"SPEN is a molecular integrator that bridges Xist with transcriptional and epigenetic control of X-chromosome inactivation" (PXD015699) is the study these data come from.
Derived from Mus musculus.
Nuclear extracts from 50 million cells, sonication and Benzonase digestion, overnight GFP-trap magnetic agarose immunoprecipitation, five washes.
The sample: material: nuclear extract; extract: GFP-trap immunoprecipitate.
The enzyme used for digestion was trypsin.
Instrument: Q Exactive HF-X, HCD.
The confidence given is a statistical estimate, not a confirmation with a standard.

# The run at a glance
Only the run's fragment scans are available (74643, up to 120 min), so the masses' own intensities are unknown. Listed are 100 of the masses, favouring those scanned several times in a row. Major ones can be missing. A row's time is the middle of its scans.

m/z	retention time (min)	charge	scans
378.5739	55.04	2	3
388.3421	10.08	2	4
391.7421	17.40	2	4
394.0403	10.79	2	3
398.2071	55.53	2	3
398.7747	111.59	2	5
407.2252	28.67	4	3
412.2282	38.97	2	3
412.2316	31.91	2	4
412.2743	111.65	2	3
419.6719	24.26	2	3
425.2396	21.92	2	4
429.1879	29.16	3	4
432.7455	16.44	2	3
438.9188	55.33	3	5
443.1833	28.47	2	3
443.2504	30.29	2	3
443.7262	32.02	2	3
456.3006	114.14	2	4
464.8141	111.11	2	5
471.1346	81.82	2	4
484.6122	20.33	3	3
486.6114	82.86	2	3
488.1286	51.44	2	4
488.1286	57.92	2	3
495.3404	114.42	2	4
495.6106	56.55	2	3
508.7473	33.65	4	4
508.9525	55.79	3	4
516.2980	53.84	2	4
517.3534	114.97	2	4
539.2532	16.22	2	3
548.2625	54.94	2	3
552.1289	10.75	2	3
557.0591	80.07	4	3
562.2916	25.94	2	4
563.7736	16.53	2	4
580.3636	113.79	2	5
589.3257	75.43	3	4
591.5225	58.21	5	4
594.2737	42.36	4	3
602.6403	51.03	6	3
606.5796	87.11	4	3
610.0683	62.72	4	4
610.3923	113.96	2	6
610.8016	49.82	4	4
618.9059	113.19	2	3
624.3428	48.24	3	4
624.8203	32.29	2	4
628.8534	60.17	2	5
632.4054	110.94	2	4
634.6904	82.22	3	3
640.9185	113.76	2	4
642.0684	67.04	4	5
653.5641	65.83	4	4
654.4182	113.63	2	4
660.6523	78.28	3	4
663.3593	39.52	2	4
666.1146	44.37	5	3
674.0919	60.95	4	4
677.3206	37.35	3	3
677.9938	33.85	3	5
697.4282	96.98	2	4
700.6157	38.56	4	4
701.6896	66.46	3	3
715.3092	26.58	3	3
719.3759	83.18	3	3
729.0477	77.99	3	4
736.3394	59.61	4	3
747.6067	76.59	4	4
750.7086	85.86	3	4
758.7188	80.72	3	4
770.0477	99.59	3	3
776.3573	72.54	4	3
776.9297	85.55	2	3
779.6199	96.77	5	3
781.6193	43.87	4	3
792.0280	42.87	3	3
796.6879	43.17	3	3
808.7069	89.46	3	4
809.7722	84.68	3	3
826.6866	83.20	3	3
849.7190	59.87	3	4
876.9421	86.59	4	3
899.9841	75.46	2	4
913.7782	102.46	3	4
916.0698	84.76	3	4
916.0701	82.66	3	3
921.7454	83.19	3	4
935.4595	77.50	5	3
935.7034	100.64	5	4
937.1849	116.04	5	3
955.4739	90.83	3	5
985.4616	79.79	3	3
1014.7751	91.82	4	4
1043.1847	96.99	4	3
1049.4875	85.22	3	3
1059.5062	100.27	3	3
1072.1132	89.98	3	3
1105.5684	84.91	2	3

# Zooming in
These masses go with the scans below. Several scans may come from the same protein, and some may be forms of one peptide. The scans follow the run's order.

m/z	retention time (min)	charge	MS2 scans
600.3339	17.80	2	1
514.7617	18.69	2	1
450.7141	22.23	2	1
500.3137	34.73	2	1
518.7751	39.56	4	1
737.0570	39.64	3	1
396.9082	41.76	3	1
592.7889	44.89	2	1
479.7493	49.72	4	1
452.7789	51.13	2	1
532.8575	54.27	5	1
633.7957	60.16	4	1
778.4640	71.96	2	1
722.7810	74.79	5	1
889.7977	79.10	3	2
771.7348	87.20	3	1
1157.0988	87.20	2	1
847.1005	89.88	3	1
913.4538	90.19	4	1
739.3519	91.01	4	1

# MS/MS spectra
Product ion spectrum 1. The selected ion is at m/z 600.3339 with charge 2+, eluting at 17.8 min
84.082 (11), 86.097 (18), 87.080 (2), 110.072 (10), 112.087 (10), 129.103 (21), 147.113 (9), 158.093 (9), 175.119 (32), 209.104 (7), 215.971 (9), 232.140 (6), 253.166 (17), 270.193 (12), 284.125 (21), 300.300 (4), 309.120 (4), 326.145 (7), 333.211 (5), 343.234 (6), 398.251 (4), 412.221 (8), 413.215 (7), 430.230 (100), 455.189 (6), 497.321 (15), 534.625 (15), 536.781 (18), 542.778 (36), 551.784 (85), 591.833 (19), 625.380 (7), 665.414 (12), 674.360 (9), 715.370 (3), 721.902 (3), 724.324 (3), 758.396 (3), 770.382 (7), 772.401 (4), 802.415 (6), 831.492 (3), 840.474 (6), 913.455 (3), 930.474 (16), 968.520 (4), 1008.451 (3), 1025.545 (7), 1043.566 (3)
Peptide matches: {"LRQQVTNQGR": "very high"}
Fragment ions: 175.12 (y1), 232.14 (y2), 674.36 (y6), 802.42 (y7), 930.47 (y8), 270.19 (b2), 398.25 (b3), 625.38 (b5), 840.47 (b7), 968.52 (b8), 1025.55 (b9), 158.09 (y1-NH3), 913.46 (y8-NH3), 253.17 (b2-NH3), 412.22 (b7-NH3++), 86.10 (imm(L/I)), 112.09 (imm(R-NH3))

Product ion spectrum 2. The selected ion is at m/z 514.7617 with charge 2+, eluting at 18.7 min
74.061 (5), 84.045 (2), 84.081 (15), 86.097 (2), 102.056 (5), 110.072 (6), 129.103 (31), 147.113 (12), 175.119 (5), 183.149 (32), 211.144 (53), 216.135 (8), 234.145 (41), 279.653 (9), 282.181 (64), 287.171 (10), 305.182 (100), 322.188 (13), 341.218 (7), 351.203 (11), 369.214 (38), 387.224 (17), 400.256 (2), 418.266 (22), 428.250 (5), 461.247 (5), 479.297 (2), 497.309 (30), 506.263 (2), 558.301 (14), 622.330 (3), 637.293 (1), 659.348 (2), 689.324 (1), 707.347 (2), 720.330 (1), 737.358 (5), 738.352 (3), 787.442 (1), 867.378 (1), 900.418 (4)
Peptide matches: {"KYDGKDFR": "high"}
Fragment ions: 175.12 (y1), 322.19 (y2), 622.33 (y5), 737.36 (y6), 900.42 (y7), 720.33 (y6-NH3), 689.32 (b6-H2O), 84.08 (imm(K-NH3))

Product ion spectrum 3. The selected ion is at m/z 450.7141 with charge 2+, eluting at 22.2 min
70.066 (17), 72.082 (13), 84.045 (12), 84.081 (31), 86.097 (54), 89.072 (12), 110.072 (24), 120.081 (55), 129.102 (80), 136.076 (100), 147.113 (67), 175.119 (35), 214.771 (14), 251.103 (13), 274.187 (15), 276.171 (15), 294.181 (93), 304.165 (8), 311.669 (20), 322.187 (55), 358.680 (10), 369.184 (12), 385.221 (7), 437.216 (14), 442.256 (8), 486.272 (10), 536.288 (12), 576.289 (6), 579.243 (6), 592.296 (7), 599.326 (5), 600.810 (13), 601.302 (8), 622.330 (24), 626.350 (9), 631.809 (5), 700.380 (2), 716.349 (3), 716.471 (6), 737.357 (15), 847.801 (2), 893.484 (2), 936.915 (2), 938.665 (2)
Relative to scan 2, this peptide measures about 128.10 Da lighter. Recurring here: scan 2's y1, y2, y5 and y6.
Peptide matches: {"YDGKDFR": "very high"}
Fragment ions: 175.12 (y1), 322.19 (y2), 437.22 (y3), 622.33 (y5), 311.67 (y5++), 737.36 (y6), 369.18 (y6++), 579.24 (b5), 251.10 (a2), 84.08 (imm(K-NH3)), 120.08 (imm(F)), 136.08 (imm(Y))

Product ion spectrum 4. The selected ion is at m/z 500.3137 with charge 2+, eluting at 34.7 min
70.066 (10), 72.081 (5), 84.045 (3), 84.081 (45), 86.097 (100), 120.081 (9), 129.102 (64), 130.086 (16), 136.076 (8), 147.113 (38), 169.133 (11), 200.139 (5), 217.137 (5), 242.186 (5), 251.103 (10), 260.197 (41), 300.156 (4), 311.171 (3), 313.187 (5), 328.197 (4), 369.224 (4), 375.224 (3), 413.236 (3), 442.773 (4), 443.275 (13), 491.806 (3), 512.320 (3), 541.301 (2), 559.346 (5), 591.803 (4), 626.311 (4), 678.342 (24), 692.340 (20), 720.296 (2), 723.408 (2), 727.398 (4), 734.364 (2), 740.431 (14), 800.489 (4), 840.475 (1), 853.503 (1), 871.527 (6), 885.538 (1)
Peptide matches: {"KAQIALDIK": "very high"}
Fragment ions: 147.11 (y1), 260.20 (y2), 375.22 (y3), 559.35 (y5), 800.49 (y7), 871.53 (y8), 200.14 (b2), 328.20 (b3), 512.32 (b5), 740.43 (b7), 129.10 (y1-H2O), 130.09 (y1-NH3), 242.19 (y2-H2O), 311.17 (b3-NH3), 723.41 (b7-NH3), 300.16 (internal ALD), 313.19 (internal AQI), 84.05 (imm(Q-NH3)), 84.08 (imm(K-NH3)), 86.10 (imm(L/I))

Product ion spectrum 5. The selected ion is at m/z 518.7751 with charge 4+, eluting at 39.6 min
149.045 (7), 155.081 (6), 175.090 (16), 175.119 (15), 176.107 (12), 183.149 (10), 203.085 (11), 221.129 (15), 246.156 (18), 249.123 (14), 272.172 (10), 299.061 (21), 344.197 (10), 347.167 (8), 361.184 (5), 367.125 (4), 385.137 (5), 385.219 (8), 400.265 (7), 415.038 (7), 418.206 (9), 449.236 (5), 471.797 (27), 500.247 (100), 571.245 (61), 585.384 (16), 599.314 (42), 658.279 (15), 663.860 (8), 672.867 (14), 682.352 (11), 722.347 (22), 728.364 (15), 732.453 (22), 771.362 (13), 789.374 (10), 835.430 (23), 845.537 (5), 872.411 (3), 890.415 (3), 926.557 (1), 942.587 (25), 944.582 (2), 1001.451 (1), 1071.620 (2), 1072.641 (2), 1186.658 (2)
Peptide matches: {"RDLDVEGTDEPIFGKKPR": "very high"}
Fragment ions: 175.12 (y1), 272.17 (y2), 400.27 (y3), 585.38 (y5), 732.45 (y6), 845.54 (y7), 942.59 (y8), 471.80 (y8++), 1071.62 (y9), 1186.66 (y10), 672.87 (y12++), 385.22 (b3), 500.25 (b4), 599.31 (b5), 728.36 (b6), 1001.45 (b9), 663.86 (y12-H2O++), 835.43 (y15-H2O++)

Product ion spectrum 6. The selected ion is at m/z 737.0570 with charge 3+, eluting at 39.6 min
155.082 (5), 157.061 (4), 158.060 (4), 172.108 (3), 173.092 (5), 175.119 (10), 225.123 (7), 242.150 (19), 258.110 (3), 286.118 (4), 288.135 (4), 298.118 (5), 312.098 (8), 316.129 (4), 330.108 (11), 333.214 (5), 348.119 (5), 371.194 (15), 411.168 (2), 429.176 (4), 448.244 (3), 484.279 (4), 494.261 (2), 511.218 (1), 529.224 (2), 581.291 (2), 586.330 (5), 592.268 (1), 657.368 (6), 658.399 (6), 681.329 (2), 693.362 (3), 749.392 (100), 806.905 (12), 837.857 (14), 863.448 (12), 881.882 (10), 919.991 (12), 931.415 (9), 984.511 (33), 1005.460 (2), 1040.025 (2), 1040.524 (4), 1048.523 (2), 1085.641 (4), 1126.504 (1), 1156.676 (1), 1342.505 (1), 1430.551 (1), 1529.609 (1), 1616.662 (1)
Peptide matches: {"LQELLDPSPQRDSQAVKER": "high"}
Fragment ions: 175.12 (y1), 749.39 (y13++), 806.91 (y14++), 863.45 (y15++), 919.99 (y16++), 984.51 (y17++), 242.15 (b2), 371.19 (b3), 484.28 (b4), 1040.03 (y18-NH3++), 225.12 (b2-NH3), 258.11 (internal QE), 681.33 (internal PSPQRD), 1040.52 (y18-NH3++ isotope)

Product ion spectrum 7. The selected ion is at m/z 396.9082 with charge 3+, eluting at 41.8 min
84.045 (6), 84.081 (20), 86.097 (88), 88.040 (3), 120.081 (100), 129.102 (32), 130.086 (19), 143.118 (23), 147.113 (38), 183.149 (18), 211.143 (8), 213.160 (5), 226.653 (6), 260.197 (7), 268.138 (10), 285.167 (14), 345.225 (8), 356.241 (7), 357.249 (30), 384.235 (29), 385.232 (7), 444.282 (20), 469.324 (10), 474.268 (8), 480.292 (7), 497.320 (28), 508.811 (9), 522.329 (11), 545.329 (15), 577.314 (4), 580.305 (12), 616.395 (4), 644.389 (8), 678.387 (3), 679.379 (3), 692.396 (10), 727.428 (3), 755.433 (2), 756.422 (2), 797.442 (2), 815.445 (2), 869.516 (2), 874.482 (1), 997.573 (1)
Peptide matches: {"QRVIFTSPIK": "very high"}
Fragment ions: 147.11 (y1), 260.20 (y2), 357.25 (y3), 444.28 (y4), 545.33 (y5), 692.40 (y6), 285.17 (b2), 384.24 (b3), 497.32 (b4), 644.39 (b5), 129.10 (y1-H2O), 130.09 (y1-NH3), 268.14 (b2-NH3), 480.29 (b4-NH3), 727.43 (b6-H2O), 815.45 (b7-NH3), 356.24 (a3), 469.32 (a4), 616.40 (a5), 183.15 (internal PI-CO), 211.14 (internal PI), 213.16 (internal VI), 84.05 (imm(Q-NH3)), 84.08 (imm(K-NH3)), 86.10 (imm(L/I)), 120.08 (imm(F))

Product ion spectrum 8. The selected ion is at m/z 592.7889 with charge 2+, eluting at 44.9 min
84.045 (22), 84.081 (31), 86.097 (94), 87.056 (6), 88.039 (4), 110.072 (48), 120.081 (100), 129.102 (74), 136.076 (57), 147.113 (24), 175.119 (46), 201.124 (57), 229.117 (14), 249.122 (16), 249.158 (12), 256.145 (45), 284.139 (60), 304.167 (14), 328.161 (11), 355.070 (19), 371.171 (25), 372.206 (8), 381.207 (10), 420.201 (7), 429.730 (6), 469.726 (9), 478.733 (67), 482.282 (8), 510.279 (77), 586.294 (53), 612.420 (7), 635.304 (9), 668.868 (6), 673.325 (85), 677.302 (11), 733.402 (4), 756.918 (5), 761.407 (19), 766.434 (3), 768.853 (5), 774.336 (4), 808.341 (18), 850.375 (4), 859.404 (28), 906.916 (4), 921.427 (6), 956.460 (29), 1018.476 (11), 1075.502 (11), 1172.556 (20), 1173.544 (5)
Peptide matches: {"EVPWSPEQGR": "very high"}
Fragment ions: 175.12 (y1), 586.29 (y5), 673.33 (y6), 859.40 (y7), 956.46 (y8), 478.73 (y8++), 229.12 (b2), 328.16 (y6-H2O++), 469.73 (y8-H2O++), 201.12 (a2), 371.17 (internal PWS), 84.05 (imm(E-H2O))

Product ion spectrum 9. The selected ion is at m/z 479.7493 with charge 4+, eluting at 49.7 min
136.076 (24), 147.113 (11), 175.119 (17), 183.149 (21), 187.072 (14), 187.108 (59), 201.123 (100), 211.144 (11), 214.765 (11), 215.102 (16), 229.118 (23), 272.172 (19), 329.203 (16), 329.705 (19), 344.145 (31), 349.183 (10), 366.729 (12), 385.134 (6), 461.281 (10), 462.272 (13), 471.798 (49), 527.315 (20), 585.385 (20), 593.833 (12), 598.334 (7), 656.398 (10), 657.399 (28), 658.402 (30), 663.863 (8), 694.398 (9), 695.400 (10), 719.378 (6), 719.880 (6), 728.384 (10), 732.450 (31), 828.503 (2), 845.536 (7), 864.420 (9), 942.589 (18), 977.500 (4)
Against scan 5, this peptide measures about 156.10 Da lighter. Shared peaks include that scan's y1, y2, y5, y6, y7, y8 and y8++. Shifted by that mass: scan 5's b3 to 229.12 (b2 here), b4 to 344.15 (b3 here).
Peptide matches: {"DLDVEGTDEPIFGKKPR": "very high"}
Fragment ions: 175.12 (y1), 272.17 (y2), 585.39 (y5), 732.45 (y6), 366.73 (y6++), 845.54 (y7), 942.59 (y8), 471.80 (y8++), 593.83 (y10++), 229.12 (b2), 344.15 (b3), 828.50 (y7-NH3), 527.32 (y9-H2O++), 663.86 (y12-H2O++), 728.38 (y13-H2O++), 201.12 (a2), 183.15 (internal PI-CO), 187.07 (internal EG), 187.11 (internal DV-CO), 211.14 (internal PI), 215.10 (internal DV)

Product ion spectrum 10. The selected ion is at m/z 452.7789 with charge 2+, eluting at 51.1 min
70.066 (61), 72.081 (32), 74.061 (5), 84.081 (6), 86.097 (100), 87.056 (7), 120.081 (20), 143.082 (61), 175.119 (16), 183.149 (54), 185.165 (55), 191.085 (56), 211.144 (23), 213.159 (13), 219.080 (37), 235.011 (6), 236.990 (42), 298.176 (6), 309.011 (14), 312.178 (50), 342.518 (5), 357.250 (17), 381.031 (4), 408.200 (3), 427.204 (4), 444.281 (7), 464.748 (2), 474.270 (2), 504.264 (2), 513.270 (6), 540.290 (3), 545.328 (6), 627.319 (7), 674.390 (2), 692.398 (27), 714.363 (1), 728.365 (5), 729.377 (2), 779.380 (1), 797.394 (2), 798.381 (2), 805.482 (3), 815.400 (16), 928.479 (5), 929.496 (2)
Compared with scan 7, this peptide measures about 284.16 Da lighter. Shared peaks include that scan's y3, y4, y5 and y6. Shifted by that mass: scan 7's b4 to 213.16 (b2 here).
Peptide matches: {"VIFTSPIK": "very high"}
Fragment ions: 357.25 (y3), 444.28 (y4), 545.33 (y5), 692.40 (y6), 805.48 (y7), 213.16 (b2), 674.39 (y6-H2O), 185.17 (a2), 183.15 (internal PI-CO), 211.14 (internal PI), 298.18 (internal SPI), 70.07 (imm(P)), 72.08 (imm(V)), 74.06 (imm(T)), 84.08 (imm(K-NH3)), 86.10 (imm(L/I)), 120.08 (imm(F))
Probably co-isolated: SMLPLSTSLDHR (3+), giving 175.12 (y1), 219.08 (b2), 312.18 (y2), 427.20 (y3), 540.29 (y4), 627.32 (y5), 728.37 (y6), 815.40 (y7), 928.48 (y8)

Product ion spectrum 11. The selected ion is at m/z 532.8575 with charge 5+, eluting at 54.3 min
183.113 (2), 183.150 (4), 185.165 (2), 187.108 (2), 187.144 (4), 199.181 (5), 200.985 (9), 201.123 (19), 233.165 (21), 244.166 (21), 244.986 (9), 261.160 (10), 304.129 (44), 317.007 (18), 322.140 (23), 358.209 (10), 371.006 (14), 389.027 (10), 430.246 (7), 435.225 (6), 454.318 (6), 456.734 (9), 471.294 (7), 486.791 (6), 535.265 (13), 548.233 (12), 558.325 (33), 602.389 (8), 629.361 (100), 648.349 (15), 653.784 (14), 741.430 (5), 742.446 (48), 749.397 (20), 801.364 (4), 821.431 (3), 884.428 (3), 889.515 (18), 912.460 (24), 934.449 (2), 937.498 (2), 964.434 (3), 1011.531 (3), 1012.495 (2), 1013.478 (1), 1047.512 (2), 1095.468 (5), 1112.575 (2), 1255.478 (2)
Peptide matches: {"MYSHPLHNDPNLETVYTLCERK": "high"}
Fragment ions: 535.27 (y4), 648.35 (y5), 749.40 (y6), 912.46 (y7), 456.73 (y7++), 1011.53 (y8), 1112.58 (y9), 1095.47 (b9), 548.23 (b9++), 653.78 (b11++)
Probably co-isolated: SSFLASLNPK (2+), giving 244.17 (y2), 322.14 (b3), 358.21 (y3), 435.23 (b4), 471.29 (y4), 558.33 (y5), 629.36 (y6), 742.45 (y7), 889.52 (y8)

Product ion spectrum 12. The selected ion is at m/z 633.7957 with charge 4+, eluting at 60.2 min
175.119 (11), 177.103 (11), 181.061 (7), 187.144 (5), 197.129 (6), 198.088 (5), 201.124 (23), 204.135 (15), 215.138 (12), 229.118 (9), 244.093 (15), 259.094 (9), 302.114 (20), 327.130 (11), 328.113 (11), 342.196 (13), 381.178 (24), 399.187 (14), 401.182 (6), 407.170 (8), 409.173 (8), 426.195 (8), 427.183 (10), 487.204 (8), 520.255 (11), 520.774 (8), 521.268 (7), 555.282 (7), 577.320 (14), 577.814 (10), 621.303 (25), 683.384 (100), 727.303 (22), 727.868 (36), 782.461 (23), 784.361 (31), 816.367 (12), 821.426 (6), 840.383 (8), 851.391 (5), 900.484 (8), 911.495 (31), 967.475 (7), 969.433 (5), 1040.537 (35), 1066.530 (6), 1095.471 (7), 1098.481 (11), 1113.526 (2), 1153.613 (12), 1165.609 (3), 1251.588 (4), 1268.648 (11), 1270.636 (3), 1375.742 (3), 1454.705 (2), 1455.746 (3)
Against scan 11, the neutral mass is about 128.10 Da lighter. The peaks in common include that scan's b9. Shifted by that mass: scan 11's y4 to 407.17 (y3 here), y5 to 520.26 (y4 here), y6 to 621.30 (y5 here), y7 to 784.36 (y6 here).
Peptide matches: {"MYSHPLHNDPNLETVYTLCER": "high"}
Fragment ions: 175.12 (y1), 407.17 (y3), 520.26 (y4), 621.30 (y5), 784.36 (y6), 1113.53 (y9), 1095.47 (b9), 816.37 (b14-H2O++)
Probably co-isolated: QDTVWDIEEVPRPEGK (3+), giving 204.14 (y2), 244.09 (b2), 683.38 (y6), 911.50 (y8), 1040.54 (y9), 1268.65 (y11)

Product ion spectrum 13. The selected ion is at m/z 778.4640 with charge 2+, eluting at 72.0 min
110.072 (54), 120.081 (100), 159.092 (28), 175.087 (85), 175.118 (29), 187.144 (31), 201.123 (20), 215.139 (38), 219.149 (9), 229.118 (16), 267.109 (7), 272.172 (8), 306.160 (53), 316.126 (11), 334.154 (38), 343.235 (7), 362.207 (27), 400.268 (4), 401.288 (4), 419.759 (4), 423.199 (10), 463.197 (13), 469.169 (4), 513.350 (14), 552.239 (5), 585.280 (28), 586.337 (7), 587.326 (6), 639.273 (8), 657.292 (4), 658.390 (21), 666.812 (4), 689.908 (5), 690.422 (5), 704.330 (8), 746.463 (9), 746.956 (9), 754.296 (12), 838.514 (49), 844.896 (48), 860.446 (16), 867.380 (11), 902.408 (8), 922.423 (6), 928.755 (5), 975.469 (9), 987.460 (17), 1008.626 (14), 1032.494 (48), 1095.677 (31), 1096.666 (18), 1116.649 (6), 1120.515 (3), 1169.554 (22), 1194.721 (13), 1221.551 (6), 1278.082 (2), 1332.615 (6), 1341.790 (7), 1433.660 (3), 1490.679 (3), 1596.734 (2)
Peptide matches: {"TLFVSGLPLDIKPR": "very high"}
Fragment ions: 175.12 (y1), 272.17 (y2), 400.27 (y3), 513.35 (y4), 838.51 (y7), 419.76 (y7++), 1008.63 (y9), 1194.72 (y11), 1341.79 (y12), 215.14 (b2), 362.21 (b3), 187.14 (a2), 120.08 (imm(F))

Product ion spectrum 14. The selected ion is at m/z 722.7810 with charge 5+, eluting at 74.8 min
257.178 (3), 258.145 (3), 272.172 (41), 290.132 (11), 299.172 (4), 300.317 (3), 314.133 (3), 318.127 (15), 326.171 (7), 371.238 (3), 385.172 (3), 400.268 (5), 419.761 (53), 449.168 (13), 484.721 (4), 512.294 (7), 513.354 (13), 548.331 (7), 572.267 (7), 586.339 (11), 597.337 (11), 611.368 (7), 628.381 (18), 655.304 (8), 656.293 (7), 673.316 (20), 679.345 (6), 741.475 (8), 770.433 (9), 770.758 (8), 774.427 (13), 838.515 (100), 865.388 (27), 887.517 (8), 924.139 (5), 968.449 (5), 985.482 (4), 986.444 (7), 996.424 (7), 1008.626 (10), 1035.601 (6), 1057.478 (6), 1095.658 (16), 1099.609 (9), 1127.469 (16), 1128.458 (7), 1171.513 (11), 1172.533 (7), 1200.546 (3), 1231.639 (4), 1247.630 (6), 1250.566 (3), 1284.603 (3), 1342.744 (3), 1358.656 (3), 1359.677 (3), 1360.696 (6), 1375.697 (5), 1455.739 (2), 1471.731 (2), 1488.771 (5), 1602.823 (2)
Against scan 13, the neutral mass is about 2053.96 Da heavier. Recurring here: that scan's y2, y3, y4, y7, y7++ and y9.
Peptide matches: {"AEKENTPSEANLQEEEVRTLFVSGLPLDIKPR": "high"}
Fragment ions: 272.17 (y2), 400.27 (y3), 513.35 (y4), 257.18 (y4++), 628.38 (y5), 741.48 (y6), 371.24 (y6++), 838.52 (y7), 419.76 (y7++), 1008.63 (y9), 1095.66 (y10), 548.33 (y10++), 1099.61 (y19++), 572.27 (b5), 673.32 (b6), 986.44 (b9), 1057.48 (b10), 1171.51 (b11), 1284.60 (b12), 655.30 (b6-H2O), 656.29 (b6-NH3), 968.45 (b9-H2O), 484.72 (b9-H2O++), 258.15 (internal EK), 299.17 (internal ANL), 314.13 (internal PSE), 326.17 (internal PLD), 385.17 (internal PSEA)

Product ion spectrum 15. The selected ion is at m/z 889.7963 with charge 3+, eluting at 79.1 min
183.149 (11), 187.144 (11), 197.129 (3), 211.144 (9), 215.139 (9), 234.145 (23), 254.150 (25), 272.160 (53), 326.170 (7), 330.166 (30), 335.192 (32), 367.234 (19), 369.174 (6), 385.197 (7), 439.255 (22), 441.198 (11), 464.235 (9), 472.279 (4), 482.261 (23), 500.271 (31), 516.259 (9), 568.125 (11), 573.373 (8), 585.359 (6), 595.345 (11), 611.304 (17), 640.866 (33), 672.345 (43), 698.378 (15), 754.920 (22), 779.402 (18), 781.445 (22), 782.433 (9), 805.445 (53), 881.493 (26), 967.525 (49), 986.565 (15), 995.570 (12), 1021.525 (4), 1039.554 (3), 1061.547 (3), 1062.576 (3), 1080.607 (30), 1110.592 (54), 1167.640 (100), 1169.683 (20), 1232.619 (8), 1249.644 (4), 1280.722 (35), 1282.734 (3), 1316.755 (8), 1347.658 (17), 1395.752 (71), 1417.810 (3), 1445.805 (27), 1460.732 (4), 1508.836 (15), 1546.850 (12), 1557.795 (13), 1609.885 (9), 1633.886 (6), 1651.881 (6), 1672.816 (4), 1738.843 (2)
Peptide matches: {"RFPDGVPLLDPIDDMGIQDQGLKK": "high"}
Fragment ions: 573.37 (y5), 986.57 (y9), 1232.62 (y11), 1347.66 (y12), 1460.73 (y13), 1557.80 (y14), 779.40 (y14++), 1672.82 (y15), 516.26 (b4), 672.35 (b6), 995.57 (b9), 1110.59 (b10), 1738.84 (b16), 1039.55 (y19-NH3++)

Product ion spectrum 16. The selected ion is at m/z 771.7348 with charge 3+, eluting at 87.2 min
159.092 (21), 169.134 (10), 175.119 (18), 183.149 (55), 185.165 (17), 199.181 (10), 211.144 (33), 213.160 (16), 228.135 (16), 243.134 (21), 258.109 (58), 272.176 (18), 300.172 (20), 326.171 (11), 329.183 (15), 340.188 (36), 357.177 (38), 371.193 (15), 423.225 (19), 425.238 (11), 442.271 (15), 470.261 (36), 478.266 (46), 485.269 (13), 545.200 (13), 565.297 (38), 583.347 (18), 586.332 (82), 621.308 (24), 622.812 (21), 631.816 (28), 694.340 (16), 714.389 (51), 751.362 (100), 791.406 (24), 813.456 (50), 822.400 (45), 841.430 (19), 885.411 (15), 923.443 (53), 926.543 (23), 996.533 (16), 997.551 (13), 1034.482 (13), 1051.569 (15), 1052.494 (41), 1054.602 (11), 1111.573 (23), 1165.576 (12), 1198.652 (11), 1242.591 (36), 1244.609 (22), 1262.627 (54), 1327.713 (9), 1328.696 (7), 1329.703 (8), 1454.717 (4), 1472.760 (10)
Peptide matches: {"GAEVLLEEPLPLETAGESPSFK": "very high"}
Fragment ions: 478.27 (y4), 565.30 (y5), 694.34 (y6), 751.36 (y7), 822.40 (y8), 923.44 (y9), 1052.49 (y10), 1165.58 (y11), 1262.63 (y12), 631.82 (y12++), 1472.76 (y14), 258.11 (b3), 357.18 (b4), 470.26 (b5), 583.35 (b6), 841.43 (b8), 1051.57 (b10), 1034.48 (y10-H2O), 1244.61 (y12-H2O), 622.81 (y12-H2O++), 329.18 (a4), 183.15 (internal PL-CO), 185.17 (internal VL-CO), 211.14 (internal PL), 213.16 (internal VL), 243.13 (internal LE), 340.19 (internal EPL)

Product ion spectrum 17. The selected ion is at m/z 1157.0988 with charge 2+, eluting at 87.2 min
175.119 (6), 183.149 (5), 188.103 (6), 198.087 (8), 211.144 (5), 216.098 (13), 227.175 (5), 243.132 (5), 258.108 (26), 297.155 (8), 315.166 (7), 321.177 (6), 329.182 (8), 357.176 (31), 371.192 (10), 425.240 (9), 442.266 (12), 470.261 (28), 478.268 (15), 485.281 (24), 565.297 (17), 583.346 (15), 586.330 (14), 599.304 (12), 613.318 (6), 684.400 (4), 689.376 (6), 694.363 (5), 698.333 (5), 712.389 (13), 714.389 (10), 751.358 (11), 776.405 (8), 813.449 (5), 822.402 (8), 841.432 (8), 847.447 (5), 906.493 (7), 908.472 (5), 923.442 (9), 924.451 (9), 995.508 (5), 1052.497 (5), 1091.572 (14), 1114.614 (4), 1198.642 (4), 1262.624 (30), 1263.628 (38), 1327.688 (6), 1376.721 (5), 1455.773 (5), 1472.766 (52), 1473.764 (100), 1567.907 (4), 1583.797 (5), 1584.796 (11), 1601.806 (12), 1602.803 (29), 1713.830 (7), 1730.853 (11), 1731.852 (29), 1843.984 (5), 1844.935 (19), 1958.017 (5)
The same neutral mass as scan 16, in a different charge state and at about the same time. The peaks in common include that scan's y4, y5, y7, y8, y9, y10, y12 and y14.
Peptide matches: {"GAEVLLEEPLPLETAGESPSFK": "very high"}
Fragment ions: 478.27 (y4), 565.30 (y5), 751.36 (y7), 822.40 (y8), 923.44 (y9), 1052.50 (y10), 1262.62 (y12), 1472.77 (y14), 1601.81 (y15), 1730.85 (y16), 258.11 (b3), 357.18 (b4), 470.26 (b5), 583.35 (b6), 712.39 (b7), 841.43 (b8), 1583.80 (y15-H2O), 1584.80 (y15-NH3), 1713.83 (y16-NH3), 329.18 (a4), 442.27 (a5), 183.15 (internal PL-CO), 211.14 (internal PL), 227.18 (internal LL), 243.13 (internal LE), 924.45 (y9 isotope), 1263.63 (y12 isotope)

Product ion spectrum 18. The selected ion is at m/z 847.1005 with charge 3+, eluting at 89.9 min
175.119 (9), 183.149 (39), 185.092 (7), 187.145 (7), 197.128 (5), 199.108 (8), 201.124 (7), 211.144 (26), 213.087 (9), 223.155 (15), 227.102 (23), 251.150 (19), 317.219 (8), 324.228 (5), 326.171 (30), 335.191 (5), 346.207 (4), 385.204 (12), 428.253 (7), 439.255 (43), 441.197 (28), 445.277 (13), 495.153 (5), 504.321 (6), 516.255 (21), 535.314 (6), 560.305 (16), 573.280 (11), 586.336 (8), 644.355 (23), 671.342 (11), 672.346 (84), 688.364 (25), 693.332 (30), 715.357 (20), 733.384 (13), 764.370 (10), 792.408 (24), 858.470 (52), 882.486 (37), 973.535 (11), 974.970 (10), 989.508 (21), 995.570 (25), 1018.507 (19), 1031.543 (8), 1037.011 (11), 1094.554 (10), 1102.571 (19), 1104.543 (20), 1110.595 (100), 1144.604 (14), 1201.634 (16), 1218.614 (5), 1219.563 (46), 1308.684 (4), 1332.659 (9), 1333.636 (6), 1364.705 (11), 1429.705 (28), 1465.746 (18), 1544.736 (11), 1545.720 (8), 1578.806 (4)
Compared with scan 15, this peptide measures about 128.09 Da lighter. Recurring here: scan 15's b4, b6, b9 and b10. Moved by the same mass: that scan's y5 to 445.28 (y4 here), y9 to 858.47 (y8 here), y11 to 1104.54 (y10 here), y12 to 1219.56 (y11 here), y13 to 1332.66 (y12 here).
Peptide matches: {"RFPDGVPLLDPIDDMGIQDQGLK": "very high"}
Fragment ions: 317.22 (y3), 445.28 (y4), 560.31 (y5), 688.36 (y6), 858.47 (y8), 989.51 (y9), 1104.54 (y10), 1219.56 (y11), 1332.66 (y12), 1429.71 (y13), 715.36 (y13++), 1544.74 (y14), 516.26 (b4), 573.28 (b5), 672.35 (b6), 385.20 (b7++), 882.49 (b8), 995.57 (b9), 1110.60 (b10), 428.25 (y4-NH3), 671.34 (y6-NH3), 644.36 (a6), 183.15 (internal PL-CO), 185.09 (internal PD-CO), 197.13 (internal VP), 211.14 (internal PL), 213.09 (internal PD), 324.23 (internal PLL), 326.17 (internal LDP), 439.26 (internal PLLD), 441.20 (internal DPID)

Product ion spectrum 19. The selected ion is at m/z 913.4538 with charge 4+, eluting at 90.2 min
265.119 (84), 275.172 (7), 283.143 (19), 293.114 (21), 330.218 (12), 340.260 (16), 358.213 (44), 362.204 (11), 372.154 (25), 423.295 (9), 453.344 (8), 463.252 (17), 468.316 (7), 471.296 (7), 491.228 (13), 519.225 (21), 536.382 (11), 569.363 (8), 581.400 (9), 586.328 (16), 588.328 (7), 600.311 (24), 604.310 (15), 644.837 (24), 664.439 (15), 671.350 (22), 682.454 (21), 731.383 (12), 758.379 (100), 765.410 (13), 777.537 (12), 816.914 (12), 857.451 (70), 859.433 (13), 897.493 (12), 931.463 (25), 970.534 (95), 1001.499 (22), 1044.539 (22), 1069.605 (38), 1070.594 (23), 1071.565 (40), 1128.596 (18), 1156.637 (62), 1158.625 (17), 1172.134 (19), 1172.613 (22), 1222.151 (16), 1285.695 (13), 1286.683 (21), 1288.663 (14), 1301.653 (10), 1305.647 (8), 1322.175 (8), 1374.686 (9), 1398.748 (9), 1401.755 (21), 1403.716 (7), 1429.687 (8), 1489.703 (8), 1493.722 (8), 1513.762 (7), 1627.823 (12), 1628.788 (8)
Peptide matches: {"EYPFILDAFQREAIQCVDNNQSVLVSAHTSAGK": "high"}
Fragment ions: 275.17 (y3), 362.20 (y4), 463.25 (y5), 600.31 (y6), 671.35 (y7), 758.38 (y8), 857.45 (y9), 970.53 (y10), 1069.61 (y11), 1156.64 (y12), 1398.75 (y14), 293.11 (b2), 372.15 (b3-H2O), 519.23 (b4-H2O), 931.46 (b8-H2O), 265.12 (a2), 358.21 (internal PFI), 471.30 (internal PFIL), 586.33 (internal PFILD)

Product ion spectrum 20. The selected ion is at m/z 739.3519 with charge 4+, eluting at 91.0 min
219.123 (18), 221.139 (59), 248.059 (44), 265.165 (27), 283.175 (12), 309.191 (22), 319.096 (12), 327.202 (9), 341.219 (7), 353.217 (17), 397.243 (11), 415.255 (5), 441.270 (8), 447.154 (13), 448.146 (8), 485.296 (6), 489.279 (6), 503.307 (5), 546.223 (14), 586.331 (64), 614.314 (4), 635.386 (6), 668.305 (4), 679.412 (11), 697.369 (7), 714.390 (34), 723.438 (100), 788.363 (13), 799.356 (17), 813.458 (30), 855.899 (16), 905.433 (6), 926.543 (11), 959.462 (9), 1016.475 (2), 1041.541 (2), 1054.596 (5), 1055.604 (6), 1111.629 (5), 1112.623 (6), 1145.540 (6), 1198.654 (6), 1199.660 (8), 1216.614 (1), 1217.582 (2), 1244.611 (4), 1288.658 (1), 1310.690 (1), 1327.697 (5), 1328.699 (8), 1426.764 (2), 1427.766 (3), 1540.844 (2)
Peptide matches: {"GSEVMREVAWVIFDEIHYMRDSER": "low"}
Fragment ions: 668.31 (y10++), 799.36 (y12++), 855.90 (y13++), 905.43 (y14++), 959.46 (b9), 1145.54 (b10), 1244.61 (b11), 1217.58 (y19-NH3++), 1216.61 (a11)

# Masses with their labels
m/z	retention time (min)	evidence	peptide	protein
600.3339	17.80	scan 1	LRQQVTNQGR	Znf263
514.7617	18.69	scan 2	KYDGKDFR	Mtrex
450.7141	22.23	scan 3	YDGKDFR	Mtrex
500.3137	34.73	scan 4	KAQIALDIK	Mtrex
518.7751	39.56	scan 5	RDLDVEGTDEPIFGKKPR	Mtrex
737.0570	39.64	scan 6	LQELLDPSPQRDSQAVKER	Znf263
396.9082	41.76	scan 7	QRVIFTSPIK	Mtrex
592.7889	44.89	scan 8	EVPWSPEQGR	Znf263
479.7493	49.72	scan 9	DLDVEGTDEPIFGKKPR	Mtrex
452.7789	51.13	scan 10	VIFTSPIK	Mtrex
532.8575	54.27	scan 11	MYSHPLHNDPNLETVYTLCERK	Mtrex
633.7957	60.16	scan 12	MYSHPLHNDPNLETVYTLCER	Mtrex
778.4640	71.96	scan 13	TLFVSGLPLDIKPR	Rbpms
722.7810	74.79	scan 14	AEKENTPSEANLQEEEVRTLFVSGLPLDIKPR	Rbpms
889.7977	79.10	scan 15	RFPDGVPLLDPIDDMGIQDQGLKK	Mtrex
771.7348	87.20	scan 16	GAEVLLEEPLPLETAGESPSFK	Znf263
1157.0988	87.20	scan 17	GAEVLLEEPLPLETAGESPSFK	Znf263
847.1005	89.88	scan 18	RFPDGVPLLDPIDDMGIQDQGLK	Mtrex
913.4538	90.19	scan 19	EYPFILDAFQREAIQCVDNNQSVLVSAHTSAGK	Mtrex
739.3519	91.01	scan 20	GSEVMREVAWVIFDEIHYMRDSER (uncertain)	Mtrex, if the peptide is right

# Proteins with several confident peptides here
- Scans 1, 6, 8, 16 and 17: 4 peptides of Zinc finger protein 263 (Znf263, Q8CF60). These scans cover residues 128-159, 173-191 and 329-338 of its 680 residues.
- Scans 2, 3, 4, 5, 7, 9, 10, 11, 12, 15, 18 and 19: 12 peptides of Exosome RNA helicase MTR4 (Mtrex, Q9CZU3). These scans cover residues 62-79, 133-165, 181-190, 501-508, 767-790 and 802-831 of its 1040 residues. Scan 20 may belong here too.
- Scans 13 and 14: 2 peptides of RNA-binding protein with multiple splicing (Rbpms, Q9WVB0). These scans cover residues 7-38 of its 197 residues.